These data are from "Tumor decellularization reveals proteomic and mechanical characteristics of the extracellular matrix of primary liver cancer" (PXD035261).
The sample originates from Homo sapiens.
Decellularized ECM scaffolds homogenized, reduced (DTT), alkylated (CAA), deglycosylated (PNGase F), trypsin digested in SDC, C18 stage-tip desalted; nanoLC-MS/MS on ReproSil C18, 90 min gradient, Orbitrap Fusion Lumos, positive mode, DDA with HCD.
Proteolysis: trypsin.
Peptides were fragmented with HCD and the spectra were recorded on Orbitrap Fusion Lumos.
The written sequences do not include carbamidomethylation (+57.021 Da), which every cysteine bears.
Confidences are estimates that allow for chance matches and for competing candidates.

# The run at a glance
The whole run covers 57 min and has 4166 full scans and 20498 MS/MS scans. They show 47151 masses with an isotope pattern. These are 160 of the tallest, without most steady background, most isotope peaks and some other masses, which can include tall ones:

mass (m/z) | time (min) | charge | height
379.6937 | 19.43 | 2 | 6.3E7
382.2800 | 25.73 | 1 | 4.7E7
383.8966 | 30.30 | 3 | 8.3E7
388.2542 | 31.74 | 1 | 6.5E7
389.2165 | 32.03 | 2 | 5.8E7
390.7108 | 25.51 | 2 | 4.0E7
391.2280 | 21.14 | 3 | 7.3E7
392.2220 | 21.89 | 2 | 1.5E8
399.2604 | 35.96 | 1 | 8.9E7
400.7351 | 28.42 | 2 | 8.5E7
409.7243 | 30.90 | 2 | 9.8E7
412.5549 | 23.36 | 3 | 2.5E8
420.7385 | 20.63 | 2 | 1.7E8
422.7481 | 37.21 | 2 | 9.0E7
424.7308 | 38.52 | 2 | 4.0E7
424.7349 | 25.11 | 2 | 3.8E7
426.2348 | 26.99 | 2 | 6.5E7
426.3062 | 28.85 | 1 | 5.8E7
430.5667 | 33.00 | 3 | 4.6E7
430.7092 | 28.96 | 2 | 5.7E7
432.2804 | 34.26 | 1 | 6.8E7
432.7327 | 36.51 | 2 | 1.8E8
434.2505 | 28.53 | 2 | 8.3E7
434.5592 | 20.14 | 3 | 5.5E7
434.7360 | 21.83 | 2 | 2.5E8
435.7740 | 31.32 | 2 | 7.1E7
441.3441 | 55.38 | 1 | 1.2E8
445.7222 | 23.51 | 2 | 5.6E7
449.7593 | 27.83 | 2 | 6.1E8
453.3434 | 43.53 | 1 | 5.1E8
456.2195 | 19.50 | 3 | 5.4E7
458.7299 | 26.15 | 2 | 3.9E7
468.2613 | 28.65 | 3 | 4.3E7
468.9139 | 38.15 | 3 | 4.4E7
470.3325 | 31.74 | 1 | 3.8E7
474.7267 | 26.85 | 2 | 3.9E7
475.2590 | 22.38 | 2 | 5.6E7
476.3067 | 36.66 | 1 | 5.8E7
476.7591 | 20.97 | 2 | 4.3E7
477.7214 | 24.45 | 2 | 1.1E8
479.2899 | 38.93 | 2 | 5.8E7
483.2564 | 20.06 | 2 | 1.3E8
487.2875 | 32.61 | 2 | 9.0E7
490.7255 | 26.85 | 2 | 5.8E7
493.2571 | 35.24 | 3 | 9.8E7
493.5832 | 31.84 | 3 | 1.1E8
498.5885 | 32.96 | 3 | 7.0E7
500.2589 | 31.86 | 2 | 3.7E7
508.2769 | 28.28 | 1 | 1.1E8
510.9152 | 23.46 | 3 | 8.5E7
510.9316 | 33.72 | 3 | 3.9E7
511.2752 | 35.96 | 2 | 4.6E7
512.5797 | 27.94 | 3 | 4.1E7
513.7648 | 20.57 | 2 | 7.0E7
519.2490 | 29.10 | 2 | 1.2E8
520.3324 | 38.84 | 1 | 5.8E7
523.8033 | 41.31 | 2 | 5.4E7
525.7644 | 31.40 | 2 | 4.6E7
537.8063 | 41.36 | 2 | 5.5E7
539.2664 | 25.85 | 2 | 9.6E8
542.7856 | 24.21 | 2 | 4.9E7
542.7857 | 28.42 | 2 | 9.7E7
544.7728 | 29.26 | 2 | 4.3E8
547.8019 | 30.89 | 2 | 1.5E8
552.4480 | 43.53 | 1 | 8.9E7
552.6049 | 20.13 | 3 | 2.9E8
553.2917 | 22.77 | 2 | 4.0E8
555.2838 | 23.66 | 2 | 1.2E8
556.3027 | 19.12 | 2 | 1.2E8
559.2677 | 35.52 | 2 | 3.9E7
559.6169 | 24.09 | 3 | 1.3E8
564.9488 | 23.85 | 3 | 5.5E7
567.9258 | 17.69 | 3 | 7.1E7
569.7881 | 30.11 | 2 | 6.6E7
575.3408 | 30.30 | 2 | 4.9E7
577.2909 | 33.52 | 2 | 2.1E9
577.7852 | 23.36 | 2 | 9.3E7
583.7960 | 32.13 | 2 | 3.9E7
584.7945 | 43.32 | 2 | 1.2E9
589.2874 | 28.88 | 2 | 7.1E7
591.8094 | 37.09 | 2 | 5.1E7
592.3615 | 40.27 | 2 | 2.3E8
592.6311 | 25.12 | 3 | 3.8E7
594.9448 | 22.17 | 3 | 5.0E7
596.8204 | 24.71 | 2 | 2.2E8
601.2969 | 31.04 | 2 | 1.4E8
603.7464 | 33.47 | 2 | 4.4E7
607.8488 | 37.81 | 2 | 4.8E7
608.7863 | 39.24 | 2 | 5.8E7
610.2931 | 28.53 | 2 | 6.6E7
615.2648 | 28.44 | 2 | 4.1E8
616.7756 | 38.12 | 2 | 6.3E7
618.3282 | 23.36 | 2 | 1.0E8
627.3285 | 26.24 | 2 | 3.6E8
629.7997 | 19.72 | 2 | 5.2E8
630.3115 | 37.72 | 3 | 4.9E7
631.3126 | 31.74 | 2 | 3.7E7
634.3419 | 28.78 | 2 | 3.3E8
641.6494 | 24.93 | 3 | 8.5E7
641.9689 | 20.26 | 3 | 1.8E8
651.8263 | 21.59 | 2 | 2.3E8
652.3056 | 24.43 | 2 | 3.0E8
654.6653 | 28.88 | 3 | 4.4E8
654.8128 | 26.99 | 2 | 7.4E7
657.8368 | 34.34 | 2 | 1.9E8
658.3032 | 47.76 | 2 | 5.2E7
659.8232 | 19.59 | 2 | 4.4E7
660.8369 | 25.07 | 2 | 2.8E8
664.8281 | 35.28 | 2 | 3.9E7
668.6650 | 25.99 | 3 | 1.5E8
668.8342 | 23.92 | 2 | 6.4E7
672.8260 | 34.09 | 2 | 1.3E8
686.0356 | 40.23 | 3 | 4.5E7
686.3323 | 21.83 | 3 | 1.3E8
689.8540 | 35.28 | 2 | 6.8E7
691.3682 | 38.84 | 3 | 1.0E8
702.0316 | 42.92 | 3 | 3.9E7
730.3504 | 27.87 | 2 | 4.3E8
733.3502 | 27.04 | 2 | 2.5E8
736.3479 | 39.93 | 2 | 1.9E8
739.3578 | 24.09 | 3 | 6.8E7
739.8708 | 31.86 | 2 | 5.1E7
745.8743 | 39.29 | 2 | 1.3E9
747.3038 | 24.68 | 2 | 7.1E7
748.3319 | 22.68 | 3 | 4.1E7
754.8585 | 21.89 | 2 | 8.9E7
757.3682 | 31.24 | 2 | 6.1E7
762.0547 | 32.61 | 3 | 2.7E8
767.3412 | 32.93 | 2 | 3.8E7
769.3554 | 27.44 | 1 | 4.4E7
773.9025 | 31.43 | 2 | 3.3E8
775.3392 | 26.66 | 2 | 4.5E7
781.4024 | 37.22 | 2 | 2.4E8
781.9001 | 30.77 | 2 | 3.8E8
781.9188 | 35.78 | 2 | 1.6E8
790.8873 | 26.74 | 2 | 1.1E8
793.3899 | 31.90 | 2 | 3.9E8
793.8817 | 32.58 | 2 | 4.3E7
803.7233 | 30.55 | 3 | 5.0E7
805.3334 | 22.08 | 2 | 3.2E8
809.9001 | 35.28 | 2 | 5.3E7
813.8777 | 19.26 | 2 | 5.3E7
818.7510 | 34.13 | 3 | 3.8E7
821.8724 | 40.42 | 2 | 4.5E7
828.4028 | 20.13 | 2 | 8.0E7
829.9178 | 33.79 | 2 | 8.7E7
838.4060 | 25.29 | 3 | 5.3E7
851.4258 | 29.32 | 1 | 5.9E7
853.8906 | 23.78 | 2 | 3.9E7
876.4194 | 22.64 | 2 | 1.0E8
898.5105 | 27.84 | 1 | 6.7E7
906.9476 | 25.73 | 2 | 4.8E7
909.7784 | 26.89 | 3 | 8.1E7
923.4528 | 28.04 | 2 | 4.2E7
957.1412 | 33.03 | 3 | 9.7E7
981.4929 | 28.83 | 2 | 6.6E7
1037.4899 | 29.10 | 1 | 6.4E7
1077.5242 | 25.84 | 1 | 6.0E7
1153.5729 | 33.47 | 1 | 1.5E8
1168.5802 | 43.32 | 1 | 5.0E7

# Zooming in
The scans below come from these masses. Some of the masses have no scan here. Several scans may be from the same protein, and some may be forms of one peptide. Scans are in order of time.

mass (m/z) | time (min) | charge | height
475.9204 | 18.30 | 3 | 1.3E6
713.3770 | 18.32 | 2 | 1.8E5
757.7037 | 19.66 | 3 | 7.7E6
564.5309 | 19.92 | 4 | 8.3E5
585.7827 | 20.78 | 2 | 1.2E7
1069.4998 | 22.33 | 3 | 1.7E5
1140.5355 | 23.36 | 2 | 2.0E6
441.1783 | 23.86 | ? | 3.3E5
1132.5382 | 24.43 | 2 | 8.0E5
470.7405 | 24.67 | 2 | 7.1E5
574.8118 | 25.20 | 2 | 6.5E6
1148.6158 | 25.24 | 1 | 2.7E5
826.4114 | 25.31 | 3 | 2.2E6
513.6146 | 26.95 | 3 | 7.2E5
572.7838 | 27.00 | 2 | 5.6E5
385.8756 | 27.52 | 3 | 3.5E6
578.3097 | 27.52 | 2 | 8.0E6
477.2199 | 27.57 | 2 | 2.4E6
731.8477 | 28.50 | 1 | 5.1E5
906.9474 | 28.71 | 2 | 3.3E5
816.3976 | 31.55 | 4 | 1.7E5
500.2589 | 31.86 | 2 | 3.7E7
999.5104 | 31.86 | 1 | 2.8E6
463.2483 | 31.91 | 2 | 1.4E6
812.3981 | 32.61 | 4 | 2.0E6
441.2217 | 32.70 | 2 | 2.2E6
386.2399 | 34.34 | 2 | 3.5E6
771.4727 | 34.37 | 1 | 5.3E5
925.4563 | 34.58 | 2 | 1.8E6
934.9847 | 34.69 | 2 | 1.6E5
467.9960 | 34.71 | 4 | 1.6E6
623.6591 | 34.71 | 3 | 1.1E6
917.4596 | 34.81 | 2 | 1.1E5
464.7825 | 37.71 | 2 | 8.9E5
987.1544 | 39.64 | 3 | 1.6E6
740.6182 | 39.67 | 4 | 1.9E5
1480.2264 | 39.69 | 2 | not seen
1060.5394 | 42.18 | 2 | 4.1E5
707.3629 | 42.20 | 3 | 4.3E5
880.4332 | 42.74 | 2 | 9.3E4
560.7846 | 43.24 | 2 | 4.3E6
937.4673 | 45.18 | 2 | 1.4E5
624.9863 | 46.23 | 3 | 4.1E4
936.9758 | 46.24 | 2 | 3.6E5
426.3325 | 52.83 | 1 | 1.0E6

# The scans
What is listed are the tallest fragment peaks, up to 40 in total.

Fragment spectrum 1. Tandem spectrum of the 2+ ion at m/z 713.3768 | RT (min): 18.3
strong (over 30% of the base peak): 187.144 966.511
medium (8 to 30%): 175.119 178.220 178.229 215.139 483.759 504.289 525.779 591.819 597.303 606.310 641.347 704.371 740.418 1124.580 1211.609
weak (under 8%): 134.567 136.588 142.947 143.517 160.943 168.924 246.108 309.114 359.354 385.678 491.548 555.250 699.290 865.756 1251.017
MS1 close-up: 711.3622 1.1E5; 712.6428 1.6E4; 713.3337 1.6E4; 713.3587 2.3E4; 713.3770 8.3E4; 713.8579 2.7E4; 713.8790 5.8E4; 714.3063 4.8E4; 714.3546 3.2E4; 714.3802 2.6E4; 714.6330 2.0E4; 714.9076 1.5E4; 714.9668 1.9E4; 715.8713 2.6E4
Putative peptide: TLSGTPEVHSNKR
Confidence: secure, 99%
From: Collagen alpha-3(VI) chain (COL6A3, P12111)
Matched peaks: y1 175.119, a2 187.144, b2 215.139, int. SGT 246.108, y8(2+) 483.759, y4 504.289, y11-18(2+) 597.303, y11(2+) 606.310, y5 641.347, prec-18(2+) 704.371, y6 740.418, y8 966.511, y10 1124.580, y11 1211.609

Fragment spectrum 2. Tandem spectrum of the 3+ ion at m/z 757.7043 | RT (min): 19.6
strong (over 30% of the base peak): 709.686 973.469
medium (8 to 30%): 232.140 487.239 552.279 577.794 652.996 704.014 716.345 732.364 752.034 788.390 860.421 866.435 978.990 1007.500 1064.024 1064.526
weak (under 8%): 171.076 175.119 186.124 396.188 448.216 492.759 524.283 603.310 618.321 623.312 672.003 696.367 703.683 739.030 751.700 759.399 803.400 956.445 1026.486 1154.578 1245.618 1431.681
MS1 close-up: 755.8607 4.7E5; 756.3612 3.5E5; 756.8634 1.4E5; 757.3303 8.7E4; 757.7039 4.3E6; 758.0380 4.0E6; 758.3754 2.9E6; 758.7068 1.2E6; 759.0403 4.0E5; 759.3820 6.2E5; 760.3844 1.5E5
Putative peptide: GSP[Oxidation]GP[Oxidation]QGVKGESGKP[Oxidation]GANGLSGER
Confidence: favoured, 70%
From: Collagen alpha-1(III) chain (COL3A1, P02461), if the peptide is right
Matched peaks: int. P[Oxidation]G 171.076, y1 175.119, int. KG 186.124, y4 448.216, y10(2+) 487.239, y6 618.321, y13(2+) 623.312, y21(3+) 672.003, y22(3+) 709.686, y15(2+) 716.345, y7 732.364, prec-18(3+) 751.700, prec-17(3+) 752.034, y8 803.400, y9 860.421, y10-17 956.445, y10 973.469, y20(2+) 978.990, y21(2+) 1007.500, b11 1026.486, y22(2+) 1064.024, y22(2+)+i 1064.526, y13 1245.618, y15 1431.681

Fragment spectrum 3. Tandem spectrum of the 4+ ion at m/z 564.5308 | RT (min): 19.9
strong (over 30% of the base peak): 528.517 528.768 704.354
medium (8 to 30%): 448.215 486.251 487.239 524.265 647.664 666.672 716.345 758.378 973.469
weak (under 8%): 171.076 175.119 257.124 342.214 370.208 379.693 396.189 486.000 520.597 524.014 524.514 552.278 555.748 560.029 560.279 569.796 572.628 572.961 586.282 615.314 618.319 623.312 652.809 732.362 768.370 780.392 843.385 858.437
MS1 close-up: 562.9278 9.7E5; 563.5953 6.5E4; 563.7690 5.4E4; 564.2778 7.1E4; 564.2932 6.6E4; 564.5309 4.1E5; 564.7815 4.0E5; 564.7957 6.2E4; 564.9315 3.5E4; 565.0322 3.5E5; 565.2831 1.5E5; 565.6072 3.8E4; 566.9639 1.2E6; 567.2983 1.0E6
Putative peptide: GSP[Oxidation]GPQGVKGESGKP[Oxidation]GANGLSGER
Confidence: uncertain, 60%
From: Collagen alpha-1(III) chain (COL3A1, P02461), if the peptide is right
Matched peaks: y1 175.119, int. GVKG 342.214, int. KP[Oxidation]GA 370.208, int. P[Oxidation]GPQ 396.189, y4 448.215, y10(2+) 487.239, y16(3+) 520.597, y22(4+) 528.517, y22(4+)+i 528.768, int. P[Oxidation]GPQGV 552.278, prec-18(4+) 560.029, prec-17(4+) 560.279, y18(3+) 572.628, y18(3+)+i 572.961, y19(3+) 615.314, y6 618.319, y13(2+) 623.312, y20(3+) 647.664, y21(3+) 666.672, y22(3+) 704.354, y15(2+) 716.345, y7 732.362, y16(2+) 780.392, y18(2+) 858.437, y10 973.469

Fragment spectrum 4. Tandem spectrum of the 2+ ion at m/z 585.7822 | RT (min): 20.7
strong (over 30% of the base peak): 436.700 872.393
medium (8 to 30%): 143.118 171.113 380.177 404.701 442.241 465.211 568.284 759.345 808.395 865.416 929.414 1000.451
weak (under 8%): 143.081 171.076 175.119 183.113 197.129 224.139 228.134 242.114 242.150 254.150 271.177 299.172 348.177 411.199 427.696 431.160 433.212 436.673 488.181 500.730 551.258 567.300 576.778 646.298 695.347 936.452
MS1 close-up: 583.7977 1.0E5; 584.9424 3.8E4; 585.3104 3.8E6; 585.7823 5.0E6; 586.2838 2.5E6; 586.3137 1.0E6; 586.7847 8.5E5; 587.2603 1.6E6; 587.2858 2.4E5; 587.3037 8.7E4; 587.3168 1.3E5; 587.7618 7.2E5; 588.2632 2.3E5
Putative peptide: GLAGP[Oxidation]P[Oxidation]GM[Oxidation]P[Oxidation]GPR
Confidence: favoured, 70%
From: Collagen alpha-1(III) chain (COL3A1, P02461), if the peptide is right
Matched peaks: int. GP[Oxidation]-28 143.081, a2 143.118, int. GP[Oxidation] 171.076, b2 171.113, y1 175.119, b3-18 224.139, int. AGP[Oxidation] 242.114, b3 242.150, a4 271.177, b4 299.172, y7-64(2+) 348.177, y7(2+) 380.177, y8-64(2+) 404.701, int. P[Oxidation]P[Oxidation]GM[Oxidation] 431.160, y9-64(2+) 433.212, y8(2+) 436.700, y4 442.241, y9(2+) 465.211, int. P[Oxidation]GM[Oxidation]P[Oxidation]G 488.181, y10(2+) 500.730, prec-18(2+) 576.778, y6 646.298, y7-64 695.347, y7 759.345, y8-64 808.395, y9-64 865.416, y8 872.393, y9 929.414, y10-64 936.452, y10 1000.451

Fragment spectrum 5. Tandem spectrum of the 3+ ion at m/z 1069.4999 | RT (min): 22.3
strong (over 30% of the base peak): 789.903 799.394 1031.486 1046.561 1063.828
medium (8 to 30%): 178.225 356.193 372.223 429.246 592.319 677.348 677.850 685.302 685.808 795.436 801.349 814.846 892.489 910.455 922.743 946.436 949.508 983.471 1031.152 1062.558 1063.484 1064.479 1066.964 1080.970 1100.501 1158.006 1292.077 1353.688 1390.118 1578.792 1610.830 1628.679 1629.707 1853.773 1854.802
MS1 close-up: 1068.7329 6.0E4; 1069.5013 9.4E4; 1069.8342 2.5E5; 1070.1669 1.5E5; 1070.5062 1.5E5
Putative peptide: DGSP[Oxidation]GGKGDRGENGSP[Oxidation]GAPGAP[Oxidation]GHPGPP[Oxidation]GPVGPAGK
Confidence: outside chance, 30%
From: Collagen alpha-1(III) chain (COL3A1, P02461), if the peptide is right
Matched peaks: int. P[Oxidation]GGK 356.193, y4 372.223, y5 429.246, y13(2+) 592.319, y15(2+) 677.348, y15(2+)+i 677.850, y18(2+) 789.903, y9 795.436, b18(2+) 814.846, y10 892.489, y21(2+) 910.455, y11 949.508, y35(3+) 1031.152, y35(3+)+i 1031.486, y12 1046.561, prec-18(3+) 1063.484, prec-17(3+) 1063.828, b24(2+) 1080.970, b26(2+) 1158.006, y15 1353.688, y18 1578.792, b18 1628.679, b21 1853.773

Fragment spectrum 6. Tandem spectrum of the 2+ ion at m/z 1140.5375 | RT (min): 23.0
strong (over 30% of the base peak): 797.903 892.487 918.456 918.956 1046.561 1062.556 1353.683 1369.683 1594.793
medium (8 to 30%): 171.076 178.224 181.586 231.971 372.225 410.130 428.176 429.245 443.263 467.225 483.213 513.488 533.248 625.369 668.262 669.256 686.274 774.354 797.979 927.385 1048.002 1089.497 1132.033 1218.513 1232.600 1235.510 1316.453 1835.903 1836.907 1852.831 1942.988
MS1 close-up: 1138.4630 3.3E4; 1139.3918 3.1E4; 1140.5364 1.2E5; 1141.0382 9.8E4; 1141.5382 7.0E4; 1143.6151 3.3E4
Putative peptide: GENGSP[Oxidation]GAP[Oxidation]GAPGHP[Oxidation]GPP[Oxidation]GPVGPAGK
Confidence: outside chance, 35%
From: Collagen alpha-1(III) chain (COL3A1, P02461), if the peptide is right
Matched peaks: int. P[Oxidation]G 171.076, y4 372.225, y5 429.245, int. P[Oxidation]GAPGH 533.248, y7 625.369, b8-18 668.262, b8 686.274, y18(2+) 797.903, y10 892.487, y21(2+) 918.456, y21(2+)+i 918.956, b11 927.385, y12 1062.556, prec-17(2+) 1132.033, b14 1218.513, y15 1353.683, y18 1594.793, y21 1835.903, y21+i 1836.907

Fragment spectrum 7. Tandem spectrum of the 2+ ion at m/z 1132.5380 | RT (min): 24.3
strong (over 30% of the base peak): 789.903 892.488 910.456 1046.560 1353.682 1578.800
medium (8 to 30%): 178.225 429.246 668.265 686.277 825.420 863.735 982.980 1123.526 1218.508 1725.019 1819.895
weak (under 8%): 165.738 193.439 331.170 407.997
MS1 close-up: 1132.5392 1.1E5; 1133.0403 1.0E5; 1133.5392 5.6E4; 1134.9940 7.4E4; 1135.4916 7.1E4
Putative peptide: GENGSP[Oxidation]GAPGAP[Oxidation]GHPGPP[Oxidation]GPVGPAGK
Confidence: outside chance, 35%
From: Collagen alpha-1(III) chain (COL3A1, P02461), if the peptide is right
Matched peaks: y5 429.246, b8-18 668.265, b8 686.277, y18(2+) 789.903, y19(2+) 825.420, y10 892.488, y21(2+) 910.456, y12 1046.560, prec-18(2+) 1123.526, b14 1218.508, y15 1353.682, y18 1578.800, y21 1819.895

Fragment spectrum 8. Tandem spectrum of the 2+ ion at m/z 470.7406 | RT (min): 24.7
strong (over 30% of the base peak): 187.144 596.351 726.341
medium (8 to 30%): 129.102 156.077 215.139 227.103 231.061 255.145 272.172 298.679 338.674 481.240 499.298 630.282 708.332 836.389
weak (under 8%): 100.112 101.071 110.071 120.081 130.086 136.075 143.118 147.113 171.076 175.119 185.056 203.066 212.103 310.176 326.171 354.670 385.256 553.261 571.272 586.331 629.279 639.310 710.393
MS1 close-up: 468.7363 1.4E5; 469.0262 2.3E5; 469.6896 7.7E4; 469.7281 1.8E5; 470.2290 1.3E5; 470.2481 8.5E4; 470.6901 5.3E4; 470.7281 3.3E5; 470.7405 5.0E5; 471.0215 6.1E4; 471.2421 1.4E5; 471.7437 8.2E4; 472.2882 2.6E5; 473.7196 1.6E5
Relative to scan 1, the neutral mass is about 485.27 Da lighter. Shared peaks include that scan's b2. Moved by the same mass: that scan's y5 to 156.077 (y1 here), y6 to 255.145 (y2 here), y8 to 481.240 (y4 here), y10 to 639.310 (y6 here), y11 to 726.341 (y7 here).
Putative peptide: TLSGTPEVH
Confidence: secure, 99%
From: Collagen alpha-3(VI) chain (COL6A3, P12111)
Matched peaks: Imm-H 110.071, y1 156.077, a2 187.144, b2 215.139, int. PE 227.103, y2 255.145, int. PEV 326.171, y7-18(2+) 354.670, y4 481.240, y6 639.310, y7-18 708.332, y7 726.341

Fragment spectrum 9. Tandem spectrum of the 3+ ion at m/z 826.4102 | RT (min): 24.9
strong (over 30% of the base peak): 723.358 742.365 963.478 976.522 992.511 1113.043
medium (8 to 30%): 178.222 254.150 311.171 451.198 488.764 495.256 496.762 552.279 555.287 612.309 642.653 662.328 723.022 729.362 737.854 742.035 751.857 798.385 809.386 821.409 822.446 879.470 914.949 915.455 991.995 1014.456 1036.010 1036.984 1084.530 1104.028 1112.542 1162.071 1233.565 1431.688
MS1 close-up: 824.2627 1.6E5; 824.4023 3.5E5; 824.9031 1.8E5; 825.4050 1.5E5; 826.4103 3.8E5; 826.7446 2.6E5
Putative peptide: GPVGPSGPPGKDGTSGHP[Oxidation]GPIGP[Oxidation]P[Oxidation]GPR
Confidence: outside chance, 10%
Also possible: GPVGPSGPPGKDGTSGHP[Oxidation]GPIGPP[Oxidation]GP[Oxidation]R, outside chance, 10%; GPVGPSGPP[Oxidation]GKDGTSGHPGPIGP[Oxidation]P[Oxidation]GPR, outside chance, 5%; GPVGPSGPP[Oxidation]GKDGTSGHPGPIGPP[Oxidation]GP[Oxidation]R, outside chance, 5%
The site of the modification is ambiguous.
From: Collagen alpha-1(III) chain (COL3A1, P02461), if the peptide is right
Matched peaks, taking the likeliest candidate: b3 254.150, b4 311.171, b6 495.256, y10(2+) 496.762, b7 552.279, y5 555.287, y6 612.309, y8 822.446, y9 879.470, y19(2+) 914.949, y20(2+) 963.478, y21(2+) 991.995, y10 992.511, y24-17(2+) 1104.028, y24(2+) 1112.542, y24(2+)+i 1113.043, y25(2+) 1162.071, y15 1431.688

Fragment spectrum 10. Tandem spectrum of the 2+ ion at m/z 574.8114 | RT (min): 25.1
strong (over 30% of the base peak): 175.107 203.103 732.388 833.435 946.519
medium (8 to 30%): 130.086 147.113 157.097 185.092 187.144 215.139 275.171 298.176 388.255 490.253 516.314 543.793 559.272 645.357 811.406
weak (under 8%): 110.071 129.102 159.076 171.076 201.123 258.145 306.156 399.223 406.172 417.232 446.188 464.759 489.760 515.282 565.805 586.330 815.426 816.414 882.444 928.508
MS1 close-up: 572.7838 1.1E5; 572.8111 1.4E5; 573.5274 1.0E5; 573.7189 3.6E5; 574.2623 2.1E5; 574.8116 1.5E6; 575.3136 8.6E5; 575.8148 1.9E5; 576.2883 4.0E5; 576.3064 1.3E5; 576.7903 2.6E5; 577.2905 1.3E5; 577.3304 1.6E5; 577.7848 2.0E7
Putative peptide: TTLTSEQIQK
Confidence: secure, 99%
From: Collagen alpha-3(VI) chain (COL6A3, P12111)
Matched peaks: y1-18 129.102, y1-17 130.086, y1 147.113, a2 175.107, b2-18 185.092, int. TL-28 187.144, b2 203.103, int. TL 215.139, y2-17 258.145, y2 275.171, b3-18 298.176, y3 388.255, b4-18 399.223, b4 417.232, int. TSEQ 446.188, y8-18(2+) 464.759, y9-18(2+) 515.282, y4 516.314, prec-18(2+) 565.805, y5 645.357, y6 732.388, y7-18 815.426, y7-17 816.414, y7 833.435, y8-18 928.508, y8 946.519

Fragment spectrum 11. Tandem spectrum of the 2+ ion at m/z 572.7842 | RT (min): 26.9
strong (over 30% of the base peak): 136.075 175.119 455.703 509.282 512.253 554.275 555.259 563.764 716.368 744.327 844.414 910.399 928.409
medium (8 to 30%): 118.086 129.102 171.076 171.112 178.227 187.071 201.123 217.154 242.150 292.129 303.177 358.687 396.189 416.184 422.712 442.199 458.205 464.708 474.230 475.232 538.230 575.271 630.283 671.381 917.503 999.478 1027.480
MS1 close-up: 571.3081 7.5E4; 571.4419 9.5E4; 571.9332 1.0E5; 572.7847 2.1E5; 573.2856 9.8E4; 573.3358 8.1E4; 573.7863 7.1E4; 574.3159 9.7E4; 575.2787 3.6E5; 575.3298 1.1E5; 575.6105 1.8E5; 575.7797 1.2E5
Putative peptide: SGDDVRNPSVV
Confidence: secure, 99%
From: Collagen alpha-3(VI) chain (COL6A3, P12111)
Matched peaks: y1 118.086, y2 217.154, b9-18(2+) 455.703, b9(2+) 464.708, b6 630.283, y6 671.381, b7 744.327, b9-18 910.399, b9 928.409, a10 999.478, b10 1027.480

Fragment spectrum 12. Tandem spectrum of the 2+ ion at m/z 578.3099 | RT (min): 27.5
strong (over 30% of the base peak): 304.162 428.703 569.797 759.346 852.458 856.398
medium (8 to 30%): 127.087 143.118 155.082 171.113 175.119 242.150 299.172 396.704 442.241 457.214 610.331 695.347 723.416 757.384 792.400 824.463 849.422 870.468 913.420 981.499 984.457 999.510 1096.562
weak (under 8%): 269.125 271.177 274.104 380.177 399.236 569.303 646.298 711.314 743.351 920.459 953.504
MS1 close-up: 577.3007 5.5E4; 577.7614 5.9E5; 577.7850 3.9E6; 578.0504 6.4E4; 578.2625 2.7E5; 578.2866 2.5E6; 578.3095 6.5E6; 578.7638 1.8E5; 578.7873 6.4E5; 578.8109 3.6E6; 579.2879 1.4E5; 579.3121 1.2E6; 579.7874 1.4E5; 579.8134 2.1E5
Putative peptide: RELPNIEER
Confidence: secure, 99%
From: Collagen alpha-3(VI) chain (COL6A3, P12111)
Matched peaks: y1 175.119, b2-17 269.125, y2 304.162, b3 399.236, prec-18(2+) 569.303, prec-17(2+) 569.797, b5 610.331, b6 723.416, y6 757.384, a7 824.463, b7 852.458, y7 870.468, a8 953.504, b8 981.499, y8 999.510

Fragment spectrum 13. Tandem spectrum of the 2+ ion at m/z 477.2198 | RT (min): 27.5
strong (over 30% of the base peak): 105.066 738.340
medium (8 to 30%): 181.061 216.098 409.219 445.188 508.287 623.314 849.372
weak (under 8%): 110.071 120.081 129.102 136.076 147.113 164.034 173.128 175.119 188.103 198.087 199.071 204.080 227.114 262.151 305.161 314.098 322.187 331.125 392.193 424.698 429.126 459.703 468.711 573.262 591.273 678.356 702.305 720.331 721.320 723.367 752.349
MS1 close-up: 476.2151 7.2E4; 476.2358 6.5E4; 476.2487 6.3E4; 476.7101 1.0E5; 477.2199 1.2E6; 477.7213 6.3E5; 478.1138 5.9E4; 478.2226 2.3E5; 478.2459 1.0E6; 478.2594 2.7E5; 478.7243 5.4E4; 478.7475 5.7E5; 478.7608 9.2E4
Putative peptide: SQDDVSRF
Confidence: secure, 99%
From: Collagen alpha-3(VI) chain (COL6A3, P12111)
Matched peaks: Imm-F 120.081, a2 188.103, b2-18 198.087, b2-17 199.071, b2 216.098, y2-17 305.161, b3-17 314.098, y2 322.187, b3 331.125, y3-17 392.193, y3 409.219, y7-18(2+) 424.698, b4-17 429.126, y4 508.287, y5 623.314, y6-18 720.331, y6-17 721.320, y6 738.340, y7-17 849.372

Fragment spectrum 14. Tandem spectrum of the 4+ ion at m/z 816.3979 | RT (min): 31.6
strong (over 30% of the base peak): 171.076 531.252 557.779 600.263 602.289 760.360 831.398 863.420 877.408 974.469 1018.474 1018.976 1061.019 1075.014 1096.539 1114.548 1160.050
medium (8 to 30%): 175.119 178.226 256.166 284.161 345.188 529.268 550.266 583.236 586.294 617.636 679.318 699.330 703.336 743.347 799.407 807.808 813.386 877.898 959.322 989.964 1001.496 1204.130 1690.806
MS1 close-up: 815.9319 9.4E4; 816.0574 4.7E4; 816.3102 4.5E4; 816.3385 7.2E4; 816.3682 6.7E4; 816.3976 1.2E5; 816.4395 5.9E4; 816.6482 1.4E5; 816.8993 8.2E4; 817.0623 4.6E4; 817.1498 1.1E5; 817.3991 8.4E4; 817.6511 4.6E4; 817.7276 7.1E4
Putative peptide: GESGKP[Oxidation]GANGLSGERGP[Oxidation]P[Oxidation]GPQGLP[Oxidation]GLAGTAGEP[Oxidation]GR
Confidence: outside chance, 30%
From: Collagen alpha-1(III) chain (COL3A1, P02461), if the peptide is right
Matched peaks: int. P[Oxidation]G 171.076, y1 175.119, int. GLP[Oxidation] 284.161, y3 345.188, y5 531.252, y12(2+) 557.779, y6 602.289, b22(3+) 679.318, y7 703.336, y8 760.360, y9-18 813.386, y9 831.398, b19(2+) 877.408, b21(2+) 989.964, y11 1001.496, b22(2+) 1018.474, b22(2+)+i 1018.976, b23(2+) 1075.014, y23(2+) 1096.539, y12 1114.548, b25(2+) 1160.050

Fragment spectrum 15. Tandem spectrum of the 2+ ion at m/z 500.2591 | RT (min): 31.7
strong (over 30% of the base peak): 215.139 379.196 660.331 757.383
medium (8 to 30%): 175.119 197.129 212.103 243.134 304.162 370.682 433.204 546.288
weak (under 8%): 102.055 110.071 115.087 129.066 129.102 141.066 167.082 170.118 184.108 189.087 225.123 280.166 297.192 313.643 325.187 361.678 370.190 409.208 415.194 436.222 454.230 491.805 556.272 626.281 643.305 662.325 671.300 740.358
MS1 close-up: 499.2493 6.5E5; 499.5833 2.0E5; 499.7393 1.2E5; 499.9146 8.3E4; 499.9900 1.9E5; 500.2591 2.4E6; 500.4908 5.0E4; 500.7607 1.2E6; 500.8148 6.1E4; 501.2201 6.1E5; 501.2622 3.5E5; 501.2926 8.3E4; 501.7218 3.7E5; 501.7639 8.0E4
Compared with scan 12, the neutral mass is about 156.10 Da lighter. Shared peaks include that scan's y1, y2 and y6. Shifted by that mass: scan 12's b3 to 243.134 (b2 here), b5 to 454.230 (b4 here).
Putative peptide: ELPNIEER
Confidence: secure, 99%
From: Collagen alpha-3(VI) chain (COL6A3, P12111)
Matched peaks: a1 102.055, y1 175.119, int. PN-28 184.108, int. PN 212.103, a2 215.139, b2-18 225.123, b2 243.134, y2 304.162, int. LPN 325.187, y6-18(2+) 370.190, y6-17(2+) 370.682, y6(2+) 379.196, y3-18 415.194, y3 433.204, b4-18 436.222, b4 454.230, y4 546.288, y5-17 643.305, y5 660.331, y6-17 740.358, y6 757.383

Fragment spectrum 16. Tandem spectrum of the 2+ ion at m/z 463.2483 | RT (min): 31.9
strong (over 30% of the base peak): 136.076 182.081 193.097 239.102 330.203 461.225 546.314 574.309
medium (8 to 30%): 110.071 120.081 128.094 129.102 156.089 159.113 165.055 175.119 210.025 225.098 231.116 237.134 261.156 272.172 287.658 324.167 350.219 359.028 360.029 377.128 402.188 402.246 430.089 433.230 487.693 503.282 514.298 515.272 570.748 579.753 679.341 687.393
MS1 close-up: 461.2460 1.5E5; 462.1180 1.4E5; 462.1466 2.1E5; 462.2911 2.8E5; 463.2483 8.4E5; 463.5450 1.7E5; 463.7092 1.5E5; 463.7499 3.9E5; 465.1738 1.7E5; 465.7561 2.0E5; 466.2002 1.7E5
Putative peptide: SHVHLIGY
Confidence: secure, 99%
From: Hepatic triacylglycerol lipase (LIPC, P11150)
Matched peaks: Imm-H 110.071, Imm-Y 136.076, y1 182.081, b2 225.098, b4(2+) 231.116, int. HV 237.134, y2 239.102, b5(2+) 287.658, b3 324.167, int. VHL 350.219, a4 433.230, b4 461.225, a5 546.314, b5 574.309, b6 687.393

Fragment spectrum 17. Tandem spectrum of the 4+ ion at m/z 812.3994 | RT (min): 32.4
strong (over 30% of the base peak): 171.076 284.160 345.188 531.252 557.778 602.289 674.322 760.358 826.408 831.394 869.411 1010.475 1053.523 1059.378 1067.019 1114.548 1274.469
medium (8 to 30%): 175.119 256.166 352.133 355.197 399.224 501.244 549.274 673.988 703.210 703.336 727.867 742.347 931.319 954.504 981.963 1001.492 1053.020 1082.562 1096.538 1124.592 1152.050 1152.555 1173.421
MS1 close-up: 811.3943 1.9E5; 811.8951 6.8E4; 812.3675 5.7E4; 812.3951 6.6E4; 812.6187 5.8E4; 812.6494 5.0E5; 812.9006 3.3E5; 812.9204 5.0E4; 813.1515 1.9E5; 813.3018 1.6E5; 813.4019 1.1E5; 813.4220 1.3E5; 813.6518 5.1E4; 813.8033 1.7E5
Putative peptide: GESGKP[Oxidation]GANGLSGERGPP[Oxidation]GPQGLP[Oxidation]GLAGTAGEP[Oxidation]GR
Confidence: outside chance, 25%
Also possible: GESGKPGANGLSGERGP[Oxidation]P[Oxidation]GPQGLP[Oxidation]GLAGTAGEP[Oxidation]GR, outside chance, 10%
The site of the modification is ambiguous.
From: Collagen alpha-1(III) chain (COL3A1, P02461), if the peptide is right
Matched peaks, taking the likeliest candidate: int. P[Oxidation]G 171.076, y1 175.119, int. GLP[Oxidation] 284.160, y3 345.188, int. P[Oxidation]GLA 355.197, y5 531.252, y12(2+) 557.778, y6 602.289, b22(3+) 673.988, b22(3+)+i 674.322, y7 703.336, y8-18 742.347, y8 760.358, y9 831.394, b19(2+) 869.411, b21(2+) 981.963, y11 1001.492, b22(2+) 1010.475, b23(2+) 1067.019, y12-18 1096.538, y12 1114.548, b25(2+) 1152.050, b25(2+)+i 1152.555

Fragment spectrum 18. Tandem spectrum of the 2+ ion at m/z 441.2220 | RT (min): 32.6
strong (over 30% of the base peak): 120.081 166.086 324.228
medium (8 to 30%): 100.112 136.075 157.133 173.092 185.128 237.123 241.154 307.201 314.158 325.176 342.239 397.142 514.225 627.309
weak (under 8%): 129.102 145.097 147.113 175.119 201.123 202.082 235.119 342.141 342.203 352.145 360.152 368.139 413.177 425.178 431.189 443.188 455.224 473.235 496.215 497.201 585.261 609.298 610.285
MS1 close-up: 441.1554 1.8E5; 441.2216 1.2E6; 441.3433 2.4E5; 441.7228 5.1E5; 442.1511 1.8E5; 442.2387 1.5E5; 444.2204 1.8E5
Putative peptide: IASNSATAF
Confidence: secure, 99%
From: Collagen alpha-3(VI) chain (COL6A3, P12111)
Matched peaks: Imm-F 120.081, int. AT-28 145.097, a2 157.133, y1 166.086, int. AT 173.092, b2 185.128, int. SN 202.082, y2 237.123, int. ASNS 360.152, b5-18 455.224, b5 473.235, y6 610.285, b7-18 627.309

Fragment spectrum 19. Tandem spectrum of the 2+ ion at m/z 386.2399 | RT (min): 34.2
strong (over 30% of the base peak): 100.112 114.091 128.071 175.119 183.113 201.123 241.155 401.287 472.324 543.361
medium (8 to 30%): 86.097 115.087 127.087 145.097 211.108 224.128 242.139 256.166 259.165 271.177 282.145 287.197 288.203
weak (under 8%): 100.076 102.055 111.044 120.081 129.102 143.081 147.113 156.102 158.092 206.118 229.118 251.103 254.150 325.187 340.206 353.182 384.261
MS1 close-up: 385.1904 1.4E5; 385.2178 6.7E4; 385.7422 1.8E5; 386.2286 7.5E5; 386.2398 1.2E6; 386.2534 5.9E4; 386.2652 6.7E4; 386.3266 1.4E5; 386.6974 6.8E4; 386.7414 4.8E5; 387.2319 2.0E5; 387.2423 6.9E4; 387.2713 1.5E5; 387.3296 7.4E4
Putative peptide: EVAALLR
Confidence: secure, 98%
From: Hepatic triacylglycerol lipase (LIPC, P11150) (or a close relative)
Matched peaks: Imm-L/I 86.097, a1 102.055, int. AA-28 115.087, int. AA 143.081, y1-17 158.092, y1 175.119, a2 201.123, b2-18 211.108, b2 229.118, int. AAL 256.166, y2-17 271.177, b3-18 282.145, y2 288.203, b4-18 353.182, y3-17 384.261, y3 401.287, y4 472.324, y5 543.361

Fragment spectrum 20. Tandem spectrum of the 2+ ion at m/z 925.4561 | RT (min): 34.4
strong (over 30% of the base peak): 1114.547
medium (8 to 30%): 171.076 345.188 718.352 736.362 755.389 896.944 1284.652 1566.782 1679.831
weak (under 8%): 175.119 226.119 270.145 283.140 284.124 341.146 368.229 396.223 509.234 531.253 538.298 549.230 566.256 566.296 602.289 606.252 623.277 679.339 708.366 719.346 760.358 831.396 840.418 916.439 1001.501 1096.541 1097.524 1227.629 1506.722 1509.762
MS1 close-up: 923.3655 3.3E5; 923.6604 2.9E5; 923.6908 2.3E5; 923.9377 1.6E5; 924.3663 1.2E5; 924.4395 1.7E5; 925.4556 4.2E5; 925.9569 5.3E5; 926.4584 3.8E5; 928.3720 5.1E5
Putative peptide: GP[Oxidation]P[Oxidation]GPQGLP[Oxidation]GLAGTAGEP[Oxidation]GR
Confidence: favoured, 75%
From: Collagen alpha-1(III) chain (COL3A1, P02461), if the peptide is right
Matched peaks: b2 171.076, y1 175.119, int. PQ 226.119, int. GPQ 283.140, b3 284.124, b4 341.146, y3 345.188, int. PQGL 396.223, int. P[Oxidation]P[Oxidation]GPQ 509.234, y5 531.253, b6-17 549.230, b6 566.256, int. P[Oxidation]GPQGL 566.296, y6 602.289, b7-17 606.252, b7 623.277, a8 708.366, b8-18 718.352, b8 736.362, y16(2+) 755.389, y8 760.358, y9 831.396, y18(2+) 840.418, y19(2+) 896.944, y11 1001.501, y12-18 1096.541, y12-17 1097.524, y12 1114.547, y13 1227.629, y14 1284.652, y16 1509.762, y17 1566.782, y18 1679.831

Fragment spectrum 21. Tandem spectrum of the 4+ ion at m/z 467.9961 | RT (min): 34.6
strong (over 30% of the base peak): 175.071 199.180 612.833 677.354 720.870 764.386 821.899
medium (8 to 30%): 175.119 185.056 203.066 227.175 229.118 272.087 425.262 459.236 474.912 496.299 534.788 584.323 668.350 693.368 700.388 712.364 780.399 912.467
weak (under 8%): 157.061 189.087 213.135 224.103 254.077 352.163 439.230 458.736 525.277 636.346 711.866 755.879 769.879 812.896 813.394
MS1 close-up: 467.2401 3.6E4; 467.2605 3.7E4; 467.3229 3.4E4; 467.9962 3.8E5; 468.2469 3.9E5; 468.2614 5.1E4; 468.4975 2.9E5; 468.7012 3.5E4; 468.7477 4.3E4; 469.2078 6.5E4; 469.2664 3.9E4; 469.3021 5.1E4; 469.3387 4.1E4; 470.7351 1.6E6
Putative peptide: LIDSSEGVRPDGFAHIR
Confidence: secure, 99%
From: Collagen alpha-3(VI) chain (COL6A3, P12111)
Matched peaks: int. SS-18 157.061, int. SS 175.071, y1 175.119, int. DS-18 185.056, a2 199.180, int. DS 203.066, y3(2+) 213.135, b2 227.175, int. ID 229.118, y3 425.262, y4 496.299, y9(2+) 534.788, y10(2+) 584.323, y11(2+) 612.833, y12-18(2+) 668.350, y12(2+) 677.354, y6 700.388, y13-18(2+) 711.866, y13-17(2+) 712.364, y13(2+) 720.870, y14-17(2+) 755.879, y14(2+) 764.386, y15-18(2+) 812.896, y15-17(2+) 813.394, y15(2+) 821.899, y8 912.467

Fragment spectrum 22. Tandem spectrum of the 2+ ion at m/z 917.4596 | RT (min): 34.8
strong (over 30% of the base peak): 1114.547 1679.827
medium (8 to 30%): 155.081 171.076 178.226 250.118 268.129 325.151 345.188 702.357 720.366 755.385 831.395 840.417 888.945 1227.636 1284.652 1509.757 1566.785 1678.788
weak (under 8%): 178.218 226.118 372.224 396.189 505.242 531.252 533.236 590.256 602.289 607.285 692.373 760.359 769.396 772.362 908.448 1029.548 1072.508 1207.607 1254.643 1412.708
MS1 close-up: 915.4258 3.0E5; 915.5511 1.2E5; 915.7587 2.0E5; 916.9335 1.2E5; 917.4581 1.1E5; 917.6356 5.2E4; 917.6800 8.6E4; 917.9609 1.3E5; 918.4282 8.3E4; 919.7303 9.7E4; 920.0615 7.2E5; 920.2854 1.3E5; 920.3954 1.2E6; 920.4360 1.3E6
Putative peptide: GPP[Oxidation]GPQGLP[Oxidation]GLAGTAGEP[Oxidation]GR
Confidence: favoured, 75%
From: Collagen alpha-1(III) chain (COL3A1, P02461), if the peptide is right
Matched peaks: b2 155.081, int. P[Oxidation]G 171.076, int. PQ 226.118, b3-18 250.118, b3 268.129, b4 325.151, y3 345.188, int. P[Oxidation]GPQ 396.189, y5 531.252, b6-17 533.236, b7-17 590.256, y6 602.289, b7 607.285, a8 692.373, b8-18 702.357, b8 720.366, y16(2+) 755.385, y8 760.359, y9 831.395, y18(2+) 840.417, y19(2+) 888.945, prec-18(2+) 908.448, y12 1114.547, y13 1227.636, y14 1284.652, y15 1412.708, y16 1509.757, y17 1566.785, y18 1679.827

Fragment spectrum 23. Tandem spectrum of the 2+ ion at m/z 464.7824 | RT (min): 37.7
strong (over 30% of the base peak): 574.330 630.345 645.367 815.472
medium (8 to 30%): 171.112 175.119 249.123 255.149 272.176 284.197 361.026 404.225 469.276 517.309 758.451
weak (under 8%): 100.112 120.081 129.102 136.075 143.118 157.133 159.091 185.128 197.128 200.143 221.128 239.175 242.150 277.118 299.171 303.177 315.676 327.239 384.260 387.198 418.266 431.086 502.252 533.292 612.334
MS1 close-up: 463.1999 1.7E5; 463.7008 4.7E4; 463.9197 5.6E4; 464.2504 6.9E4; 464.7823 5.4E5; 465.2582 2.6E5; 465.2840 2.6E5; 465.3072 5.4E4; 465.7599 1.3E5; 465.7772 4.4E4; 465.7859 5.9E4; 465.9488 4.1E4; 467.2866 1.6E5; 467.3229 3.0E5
Putative peptide: LGIAGITGAR
Confidence: secure, 99%
From: Collagen alpha-1(III) chain (COL3A1, P02461)
Matched peaks: a2 143.118, int. IA-28 157.133, b2 171.112, y1 175.119, int. IA 185.128, int. GIA 242.150, b3 284.197, int. GIAG 299.171, y3 303.177, y4-17 387.198, y4 404.225, y5 517.309, y6 574.330, y7 645.367, y8 758.451, y9 815.472

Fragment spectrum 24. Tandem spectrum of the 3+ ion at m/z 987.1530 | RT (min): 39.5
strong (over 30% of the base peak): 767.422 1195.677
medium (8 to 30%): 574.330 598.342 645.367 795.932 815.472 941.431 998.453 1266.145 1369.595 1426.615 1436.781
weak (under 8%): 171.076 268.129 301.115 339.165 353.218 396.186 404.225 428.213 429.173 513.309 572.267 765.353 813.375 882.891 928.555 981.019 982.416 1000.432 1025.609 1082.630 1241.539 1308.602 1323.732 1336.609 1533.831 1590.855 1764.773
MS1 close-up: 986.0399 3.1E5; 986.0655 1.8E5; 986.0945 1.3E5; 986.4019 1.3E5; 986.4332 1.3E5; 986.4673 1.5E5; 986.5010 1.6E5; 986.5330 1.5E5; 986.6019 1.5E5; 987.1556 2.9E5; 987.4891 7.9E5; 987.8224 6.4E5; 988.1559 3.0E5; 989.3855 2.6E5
Compared with scan 23, the neutral mass is about 2030.89 Da heavier. Recurring here: that scan's y4, y6, y7 and y9.
Putative peptide: GDAGQP[Oxidation]GEKGSP[Oxidation]GAQGPP[Oxidation]GAP[Oxidation]GPLGIAGITGAR
Confidence: favoured, 70%
From: Collagen alpha-1(III) chain (COL3A1, P02461), if the peptide is right
Matched peaks: int. P[Oxidation]G 171.076, int. GPP[Oxidation] 268.129, b4 301.115, int. PP[Oxidation]GA 339.165, int. QGPP[Oxidation] 396.186, y4 404.225, int. P[Oxidation]GEK 428.213, b5 429.173, y11(2+) 513.309, int. P[Oxidation]GEKGS 572.267, y6 574.330, y13(2+) 598.342, y7 645.367, y17(2+) 767.422, y18(2+) 795.932, y9 815.472, b20(2+) 882.891, y10 928.555, b11-18 982.416, b11 1000.432, y11 1025.609, y12 1082.630, y13 1195.677, b14 1241.539, y28(2+) 1266.145, y15 1323.732, b15 1369.595, b16 1426.615, y16 1436.781, y17 1533.831, y18 1590.855, b20 1764.773

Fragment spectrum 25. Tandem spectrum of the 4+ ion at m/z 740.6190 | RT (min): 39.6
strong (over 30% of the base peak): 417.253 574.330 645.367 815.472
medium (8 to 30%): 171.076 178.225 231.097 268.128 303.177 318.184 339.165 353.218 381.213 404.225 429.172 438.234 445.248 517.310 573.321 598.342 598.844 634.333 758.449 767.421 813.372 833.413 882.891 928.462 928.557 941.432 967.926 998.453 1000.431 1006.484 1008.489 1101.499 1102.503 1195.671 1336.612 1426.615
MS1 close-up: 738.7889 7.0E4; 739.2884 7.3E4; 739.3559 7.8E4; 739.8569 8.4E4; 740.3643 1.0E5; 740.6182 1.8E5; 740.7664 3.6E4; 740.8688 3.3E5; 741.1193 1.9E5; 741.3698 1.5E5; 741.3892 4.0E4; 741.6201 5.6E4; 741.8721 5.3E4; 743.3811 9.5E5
Putative peptide: GDAGQP[Oxidation]GEKGSP[Oxidation]GAQGPP[Oxidation]GAP[Oxidation]GPLGIAGITGAR
Confidence: outside chance, 35%
From: Collagen alpha-1(III) chain (COL3A1, P02461), if the peptide is right
Matched peaks: int. P[Oxidation]G 171.076, int. GPP[Oxidation] 268.128, y3 303.177, int. PP[Oxidation]GA 339.165, int. P[Oxidation]GPL 381.213, y4 404.225, b5 429.172, int. P[Oxidation]GPLG 438.234, y5 517.310, y6 574.330, y13(2+) 598.342, y7 645.367, y8 758.449, y17(2+) 767.421, y9 815.472, b20(2+) 882.891, y10 928.557, b22(2+) 967.926, b11 1000.431, b25(2+) 1101.499, y13 1195.671, b16 1426.615

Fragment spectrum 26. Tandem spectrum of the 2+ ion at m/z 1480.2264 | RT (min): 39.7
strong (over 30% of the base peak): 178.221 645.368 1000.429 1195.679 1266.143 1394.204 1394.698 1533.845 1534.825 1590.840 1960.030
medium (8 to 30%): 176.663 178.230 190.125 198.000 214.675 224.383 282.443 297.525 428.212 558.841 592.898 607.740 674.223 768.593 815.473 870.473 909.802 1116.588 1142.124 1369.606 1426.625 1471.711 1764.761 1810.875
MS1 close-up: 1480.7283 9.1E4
Putative peptide: GDAGQP[Oxidation]GEKGSP[Oxidation]GAQGPP[Oxidation]GAP[Oxidation]GPLGIAGITGAR
Confidence: outside chance, 35%
From: Collagen alpha-1(III) chain (COL3A1, P02461), if the peptide is right
Matched peaks: int. P[Oxidation]GEK 428.212, y7 645.368, y9 815.473, b11 1000.429, y25(2+) 1116.588, y13 1195.679, y28(2+) 1266.143, b15 1369.606, y31(2+) 1394.204, y31(2+)+i 1394.698, b16 1426.625, prec-17(2+) 1471.711, y17 1533.845, y18 1590.840, b20 1764.761, y22 1960.030

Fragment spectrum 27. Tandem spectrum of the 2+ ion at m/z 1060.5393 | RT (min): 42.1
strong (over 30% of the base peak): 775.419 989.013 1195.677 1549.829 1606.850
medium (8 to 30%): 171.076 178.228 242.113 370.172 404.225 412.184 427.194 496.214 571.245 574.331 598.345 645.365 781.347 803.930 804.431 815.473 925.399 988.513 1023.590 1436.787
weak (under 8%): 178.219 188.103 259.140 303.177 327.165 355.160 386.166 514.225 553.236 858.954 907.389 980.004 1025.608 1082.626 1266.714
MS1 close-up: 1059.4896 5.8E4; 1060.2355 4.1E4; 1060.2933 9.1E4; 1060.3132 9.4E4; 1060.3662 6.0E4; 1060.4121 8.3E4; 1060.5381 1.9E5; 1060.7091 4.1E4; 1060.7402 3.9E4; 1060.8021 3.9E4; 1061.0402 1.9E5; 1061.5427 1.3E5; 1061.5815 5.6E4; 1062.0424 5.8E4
Compared with scan 23, the neutral mass is about 1191.51 Da heavier. The peaks in common include scan 23's y3, y4, y6, y7 and y9.
Putative peptide: GSP[Oxidation]GAQGP[Oxidation]P[Oxidation]GAP[Oxidation]GPLGIAGITGAR
Confidence: uncertain, 60%
From: Collagen alpha-1(III) chain (COL3A1, P02461), if the peptide is right
Matched peaks: int. P[Oxidation]G 171.076, int. P[Oxidation]GA 242.113, y3 303.177, int. P[Oxidation]P[Oxidation]GA 355.160, int. P[Oxidation]GAQ 370.172, b5 386.166, y4 404.225, int. QGP[Oxidation]P[Oxidation] 412.184, int. P[Oxidation]GAQG 427.194, b6-18 496.214, b6 514.225, b7-18 553.236, b7 571.245, y6 574.331, y13(2+) 598.345, y7 645.365, y17(2+) 775.419, y18(2+) 803.930, y18(2+)+i 804.431, y9 815.473, y19-18(2+) 858.954, b11-18 907.389, b11 925.399, y22-17(2+) 980.004, y22(2+) 988.513, y22(2+)+i 989.013, y11 1025.608, y12 1082.626, y13 1195.677, y14 1266.714, y16 1436.787, y17 1549.829, y18 1606.850

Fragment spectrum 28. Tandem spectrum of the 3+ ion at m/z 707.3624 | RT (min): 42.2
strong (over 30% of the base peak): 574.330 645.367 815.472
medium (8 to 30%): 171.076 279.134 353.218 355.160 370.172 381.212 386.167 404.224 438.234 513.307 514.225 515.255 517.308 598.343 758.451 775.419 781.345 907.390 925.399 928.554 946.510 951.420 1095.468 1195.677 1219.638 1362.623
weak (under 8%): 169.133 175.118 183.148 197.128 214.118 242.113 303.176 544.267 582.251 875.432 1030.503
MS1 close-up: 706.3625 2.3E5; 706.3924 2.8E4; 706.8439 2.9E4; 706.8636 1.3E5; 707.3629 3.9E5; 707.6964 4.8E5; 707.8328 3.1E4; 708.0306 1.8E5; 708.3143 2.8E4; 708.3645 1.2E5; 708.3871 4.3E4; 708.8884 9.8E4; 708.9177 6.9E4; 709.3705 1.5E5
Against scan 23, the neutral mass is about 1191.52 Da heavier. The peaks in common include scan 23's y1, y3, y4, y5, y6, y7, y8 and y9. Moved by the same mass: scan 23's b2 to 1362.623 (b16 here).
Putative peptide: GSP[Oxidation]GAQGP[Oxidation]P[Oxidation]GAP[Oxidation]GPLGIAGITGAR
Confidence: uncertain, 60%
From: Collagen alpha-1(III) chain (COL3A1, P02461), if the peptide is right
Matched peaks: int. P[Oxidation]G 171.076, y1 175.118, int. P[Oxidation]GA 242.113, y3 303.176, int. P[Oxidation]P[Oxidation]GA 355.160, int. P[Oxidation]GAQ 370.172, int. P[Oxidation]GPL 381.212, b5 386.167, y4 404.224, int. P[Oxidation]GPLG 438.234, y11(2+) 513.307, b6 514.225, y5 517.308, y6 574.330, y13(2+) 598.343, y7 645.367, y8 758.451, y17(2+) 775.419, y9 815.472, b11-18 907.390, b11 925.399, y10 928.554, b13 1095.468, y13 1195.677, b16 1362.623

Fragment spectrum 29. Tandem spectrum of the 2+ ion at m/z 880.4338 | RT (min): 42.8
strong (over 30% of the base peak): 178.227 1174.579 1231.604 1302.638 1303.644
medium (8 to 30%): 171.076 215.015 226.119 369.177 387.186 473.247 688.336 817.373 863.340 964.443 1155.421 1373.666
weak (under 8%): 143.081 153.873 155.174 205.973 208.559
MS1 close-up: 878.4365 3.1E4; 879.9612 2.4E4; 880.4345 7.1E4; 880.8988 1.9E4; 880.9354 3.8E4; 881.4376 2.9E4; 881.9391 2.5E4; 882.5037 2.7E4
Putative peptide: TGLDAAGPLFEGSAPSNR
Confidence: probable, 90%
From: Hepatic triacylglycerol lipase (LIPC, P11150)
Matched peaks: int. AA 143.081, int. AGP 226.119, b4-18 369.177, b4 387.186, y4 473.247, y7 688.336, y8 817.373, y9 964.443, y11 1174.579, y12 1231.604, y13 1302.638, y13+i 1303.644, y14 1373.666

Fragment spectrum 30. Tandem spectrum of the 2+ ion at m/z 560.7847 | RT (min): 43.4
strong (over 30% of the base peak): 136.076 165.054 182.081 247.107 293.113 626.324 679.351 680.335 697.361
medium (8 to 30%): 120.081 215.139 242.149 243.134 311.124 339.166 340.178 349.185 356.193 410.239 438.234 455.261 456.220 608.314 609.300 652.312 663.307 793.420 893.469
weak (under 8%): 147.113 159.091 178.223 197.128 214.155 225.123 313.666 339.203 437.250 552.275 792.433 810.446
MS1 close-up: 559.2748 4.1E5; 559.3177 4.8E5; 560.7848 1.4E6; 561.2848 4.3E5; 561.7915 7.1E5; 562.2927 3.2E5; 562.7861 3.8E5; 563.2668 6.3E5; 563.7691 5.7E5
Putative peptide: QINVGNALEY
Confidence: secure, 99%
From: Collagen alpha-3(VI) chain (COL6A3, P12111)
Matched peaks: Imm-Y 136.076, y1 182.081, a2 214.155, int. LE-28 215.139, b2-17 225.123, b2 242.149, int. LE 243.134, y2-18 293.113, y2 311.124, b3-17 339.166, b3 356.193, b4-18 437.250, b4-17 438.234, b4 455.261, prec-17(2+) 552.275, b6-18 608.314, b6-17 609.300, b6 626.324, b7-18 679.351, b7-17 680.335, b7 697.361, b8-18 792.433, b8-17 793.420, b8 810.446

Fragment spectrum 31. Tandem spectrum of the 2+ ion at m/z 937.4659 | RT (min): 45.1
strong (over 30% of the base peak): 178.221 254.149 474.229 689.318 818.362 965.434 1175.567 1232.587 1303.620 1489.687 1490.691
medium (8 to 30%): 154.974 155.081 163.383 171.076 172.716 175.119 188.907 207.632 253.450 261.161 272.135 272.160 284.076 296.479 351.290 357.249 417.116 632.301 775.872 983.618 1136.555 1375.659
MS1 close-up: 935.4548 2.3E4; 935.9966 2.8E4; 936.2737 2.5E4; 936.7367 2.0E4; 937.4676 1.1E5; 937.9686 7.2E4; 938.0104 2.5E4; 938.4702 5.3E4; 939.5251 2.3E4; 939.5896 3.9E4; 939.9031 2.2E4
Putative peptide: ITGLDAAGPLFEGSAPSN[Deamidated]R
Confidence: probable, 95%
From: Hepatic triacylglycerol lipase (LIPC, P11150)
Matched peaks: int. GP 155.081, y1 175.119, b3-18 254.149, int. LF 261.161, y2-18 272.135, b3 272.160, y4 474.229, y6 632.301, y7 689.318, y8 818.362, y9 965.434, y11 1175.567, y12 1232.587, y13 1303.620, y15 1489.687, y15+i 1490.691

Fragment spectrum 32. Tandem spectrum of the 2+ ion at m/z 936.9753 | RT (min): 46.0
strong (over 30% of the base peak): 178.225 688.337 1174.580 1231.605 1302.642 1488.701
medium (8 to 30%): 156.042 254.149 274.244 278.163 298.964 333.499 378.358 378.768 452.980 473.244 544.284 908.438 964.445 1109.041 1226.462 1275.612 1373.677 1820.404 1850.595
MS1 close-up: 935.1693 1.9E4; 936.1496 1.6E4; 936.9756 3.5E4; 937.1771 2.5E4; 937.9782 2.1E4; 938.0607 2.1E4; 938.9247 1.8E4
Relative to scan 31, this peptide measures about 0.98 Da lighter. Shifted by that mass: scan 31's y4 to 473.244, y7 to 688.337, y9 to 964.445, y11 to 1174.580, y12 to 1231.605.
Putative peptide: ITGLDAAGPLFEGSAPSNR
Confidence: secure, 99%
From: Hepatic triacylglycerol lipase (LIPC, P11150)
Matched peaks: b3-18 254.149, y4 473.244, y5 544.284, y7 688.337, y9 964.445, y11 1174.580, y12 1231.605, y13 1302.642, y14 1373.677, y15 1488.701

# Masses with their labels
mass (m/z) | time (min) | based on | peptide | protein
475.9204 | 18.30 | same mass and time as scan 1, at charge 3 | TLSGTPEVHSNKR | COL6A3
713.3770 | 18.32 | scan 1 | TLSGTPEVHSNKR | COL6A3
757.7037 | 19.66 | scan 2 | GSP[Oxidation]GP[Oxidation]QGVKGESGKP[Oxidation]GANGLSGER (uncertain) | COL3A1, if the peptide is right
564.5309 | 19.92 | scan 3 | GSP[Oxidation]GPQGVKGESGKP[Oxidation]GANGLSGER (uncertain) | COL3A1, if the peptide is right
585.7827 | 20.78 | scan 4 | GLAGP[Oxidation]P[Oxidation]GM[Oxidation]P[Oxidation]GPR (uncertain) | COL3A1, if the peptide is right
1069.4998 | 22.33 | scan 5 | DGSP[Oxidation]GGKGDRGENGSP[Oxidation]GAPGAP[Oxidation]GHPGPP[Oxidation]GPVGPAGK (only a guess) | COL3A1, if the peptide is right
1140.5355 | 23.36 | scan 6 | GENGSP[Oxidation]GAP[Oxidation]GAPGHP[Oxidation]GPP[Oxidation]GPVGPAGK (only a guess) | COL3A1, if the peptide is right
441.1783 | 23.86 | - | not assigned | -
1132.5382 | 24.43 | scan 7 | GENGSP[Oxidation]GAPGAP[Oxidation]GHPGPP[Oxidation]GPVGPAGK (only a guess) | COL3A1, if the peptide is right
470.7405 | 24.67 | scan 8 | TLSGTPEVH | COL6A3
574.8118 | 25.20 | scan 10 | TTLTSEQIQK | COL6A3
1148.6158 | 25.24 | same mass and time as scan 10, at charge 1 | TTLTSEQIQK | COL6A3
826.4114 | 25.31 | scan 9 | GPVGPSGPPGKDGTSGHP[Oxidation]GPIGP[Oxidation]P[Oxidation]GPR (only a guess) | COL3A1, if the peptide is right
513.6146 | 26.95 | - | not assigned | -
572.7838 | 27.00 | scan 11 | SGDDVRNPSVV | COL6A3
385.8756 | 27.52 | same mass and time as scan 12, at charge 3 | RELPNIEER | COL6A3
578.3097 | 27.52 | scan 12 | RELPNIEER | COL6A3
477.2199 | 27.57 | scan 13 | SQDDVSRF | COL6A3
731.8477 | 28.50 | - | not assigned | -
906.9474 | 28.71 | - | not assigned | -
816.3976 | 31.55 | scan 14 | GESGKP[Oxidation]GANGLSGERGP[Oxidation]P[Oxidation]GPQGLP[Oxidation]GLAGTAGEP[Oxidation]GR (only a guess) | COL3A1, if the peptide is right
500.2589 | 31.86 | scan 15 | ELPNIEER | COL6A3
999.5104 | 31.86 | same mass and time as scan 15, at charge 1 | ELPNIEER | COL6A3
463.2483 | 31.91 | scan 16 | SHVHLIGY | LIPC
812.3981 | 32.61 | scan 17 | GESGKP[Oxidation]GANGLSGERGPP[Oxidation]GPQGLP[Oxidation]GLAGTAGEP[Oxidation]GR (only a guess) | COL3A1, if the peptide is right
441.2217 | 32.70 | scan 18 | IASNSATAF | COL6A3
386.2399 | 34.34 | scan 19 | EVAALLR | LIPC (or a close relative)
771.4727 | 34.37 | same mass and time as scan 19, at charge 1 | EVAALLR | LIPC (or a close relative)
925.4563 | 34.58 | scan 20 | GP[Oxidation]P[Oxidation]GPQGLP[Oxidation]GLAGTAGEP[Oxidation]GR (uncertain) | COL3A1, if the peptide is right
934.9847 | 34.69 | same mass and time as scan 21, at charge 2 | LIDSSEGVRPDGFAHIR | COL6A3
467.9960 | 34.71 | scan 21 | LIDSSEGVRPDGFAHIR | COL6A3
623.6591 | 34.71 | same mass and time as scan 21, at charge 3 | LIDSSEGVRPDGFAHIR | COL6A3
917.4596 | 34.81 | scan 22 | GPP[Oxidation]GPQGLP[Oxidation]GLAGTAGEP[Oxidation]GR (uncertain) | COL3A1, if the peptide is right
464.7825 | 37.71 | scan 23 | LGIAGITGAR | COL3A1
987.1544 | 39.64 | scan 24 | GDAGQP[Oxidation]GEKGSP[Oxidation]GAQGPP[Oxidation]GAP[Oxidation]GPLGIAGITGAR (uncertain) | COL3A1, if the peptide is right
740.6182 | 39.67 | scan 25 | GDAGQP[Oxidation]GEKGSP[Oxidation]GAQGPP[Oxidation]GAP[Oxidation]GPLGIAGITGAR (only a guess) | COL3A1, if the peptide is right
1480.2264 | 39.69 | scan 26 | GDAGQP[Oxidation]GEKGSP[Oxidation]GAQGPP[Oxidation]GAP[Oxidation]GPLGIAGITGAR (only a guess) | COL3A1, if the peptide is right
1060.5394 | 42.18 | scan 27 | GSP[Oxidation]GAQGP[Oxidation]P[Oxidation]GAP[Oxidation]GPLGIAGITGAR (uncertain) | COL3A1, if the peptide is right
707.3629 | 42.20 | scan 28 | GSP[Oxidation]GAQGP[Oxidation]P[Oxidation]GAP[Oxidation]GPLGIAGITGAR (uncertain) | COL3A1, if the peptide is right
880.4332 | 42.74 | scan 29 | TGLDAAGPLFEGSAPSNR | LIPC
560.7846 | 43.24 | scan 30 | QINVGNALEY | COL6A3
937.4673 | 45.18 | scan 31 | ITGLDAAGPLFEGSAPSN[Deamidated]R | LIPC
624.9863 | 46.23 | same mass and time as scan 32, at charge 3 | ITGLDAAGPLFEGSAPSNR | LIPC
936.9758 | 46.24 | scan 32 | ITGLDAAGPLFEGSAPSNR | LIPC
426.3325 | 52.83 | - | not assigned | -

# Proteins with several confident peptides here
- Scans 1, 8, 10, 11, 12, 13, 15, 18, 21 and 30: 10 peptides of Collagen alpha-3(VI) chain (COL6A3, P12111). These scans cover residues 626-638, 1144-1154, 1309-1318, 1409-1418, 1440-1456, 1552-1559, 1600-1608 and 1789-1797 of its 3177 residues.
- Scans 16, 19, 29, 31 and 32: 4 peptides of Hepatic triacylglycerol lipase (LIPC, P11150). These scans cover residues 143-149, 160-167 and 190-208 of its 499 residues. 1 of the peptides could also come from a close relative.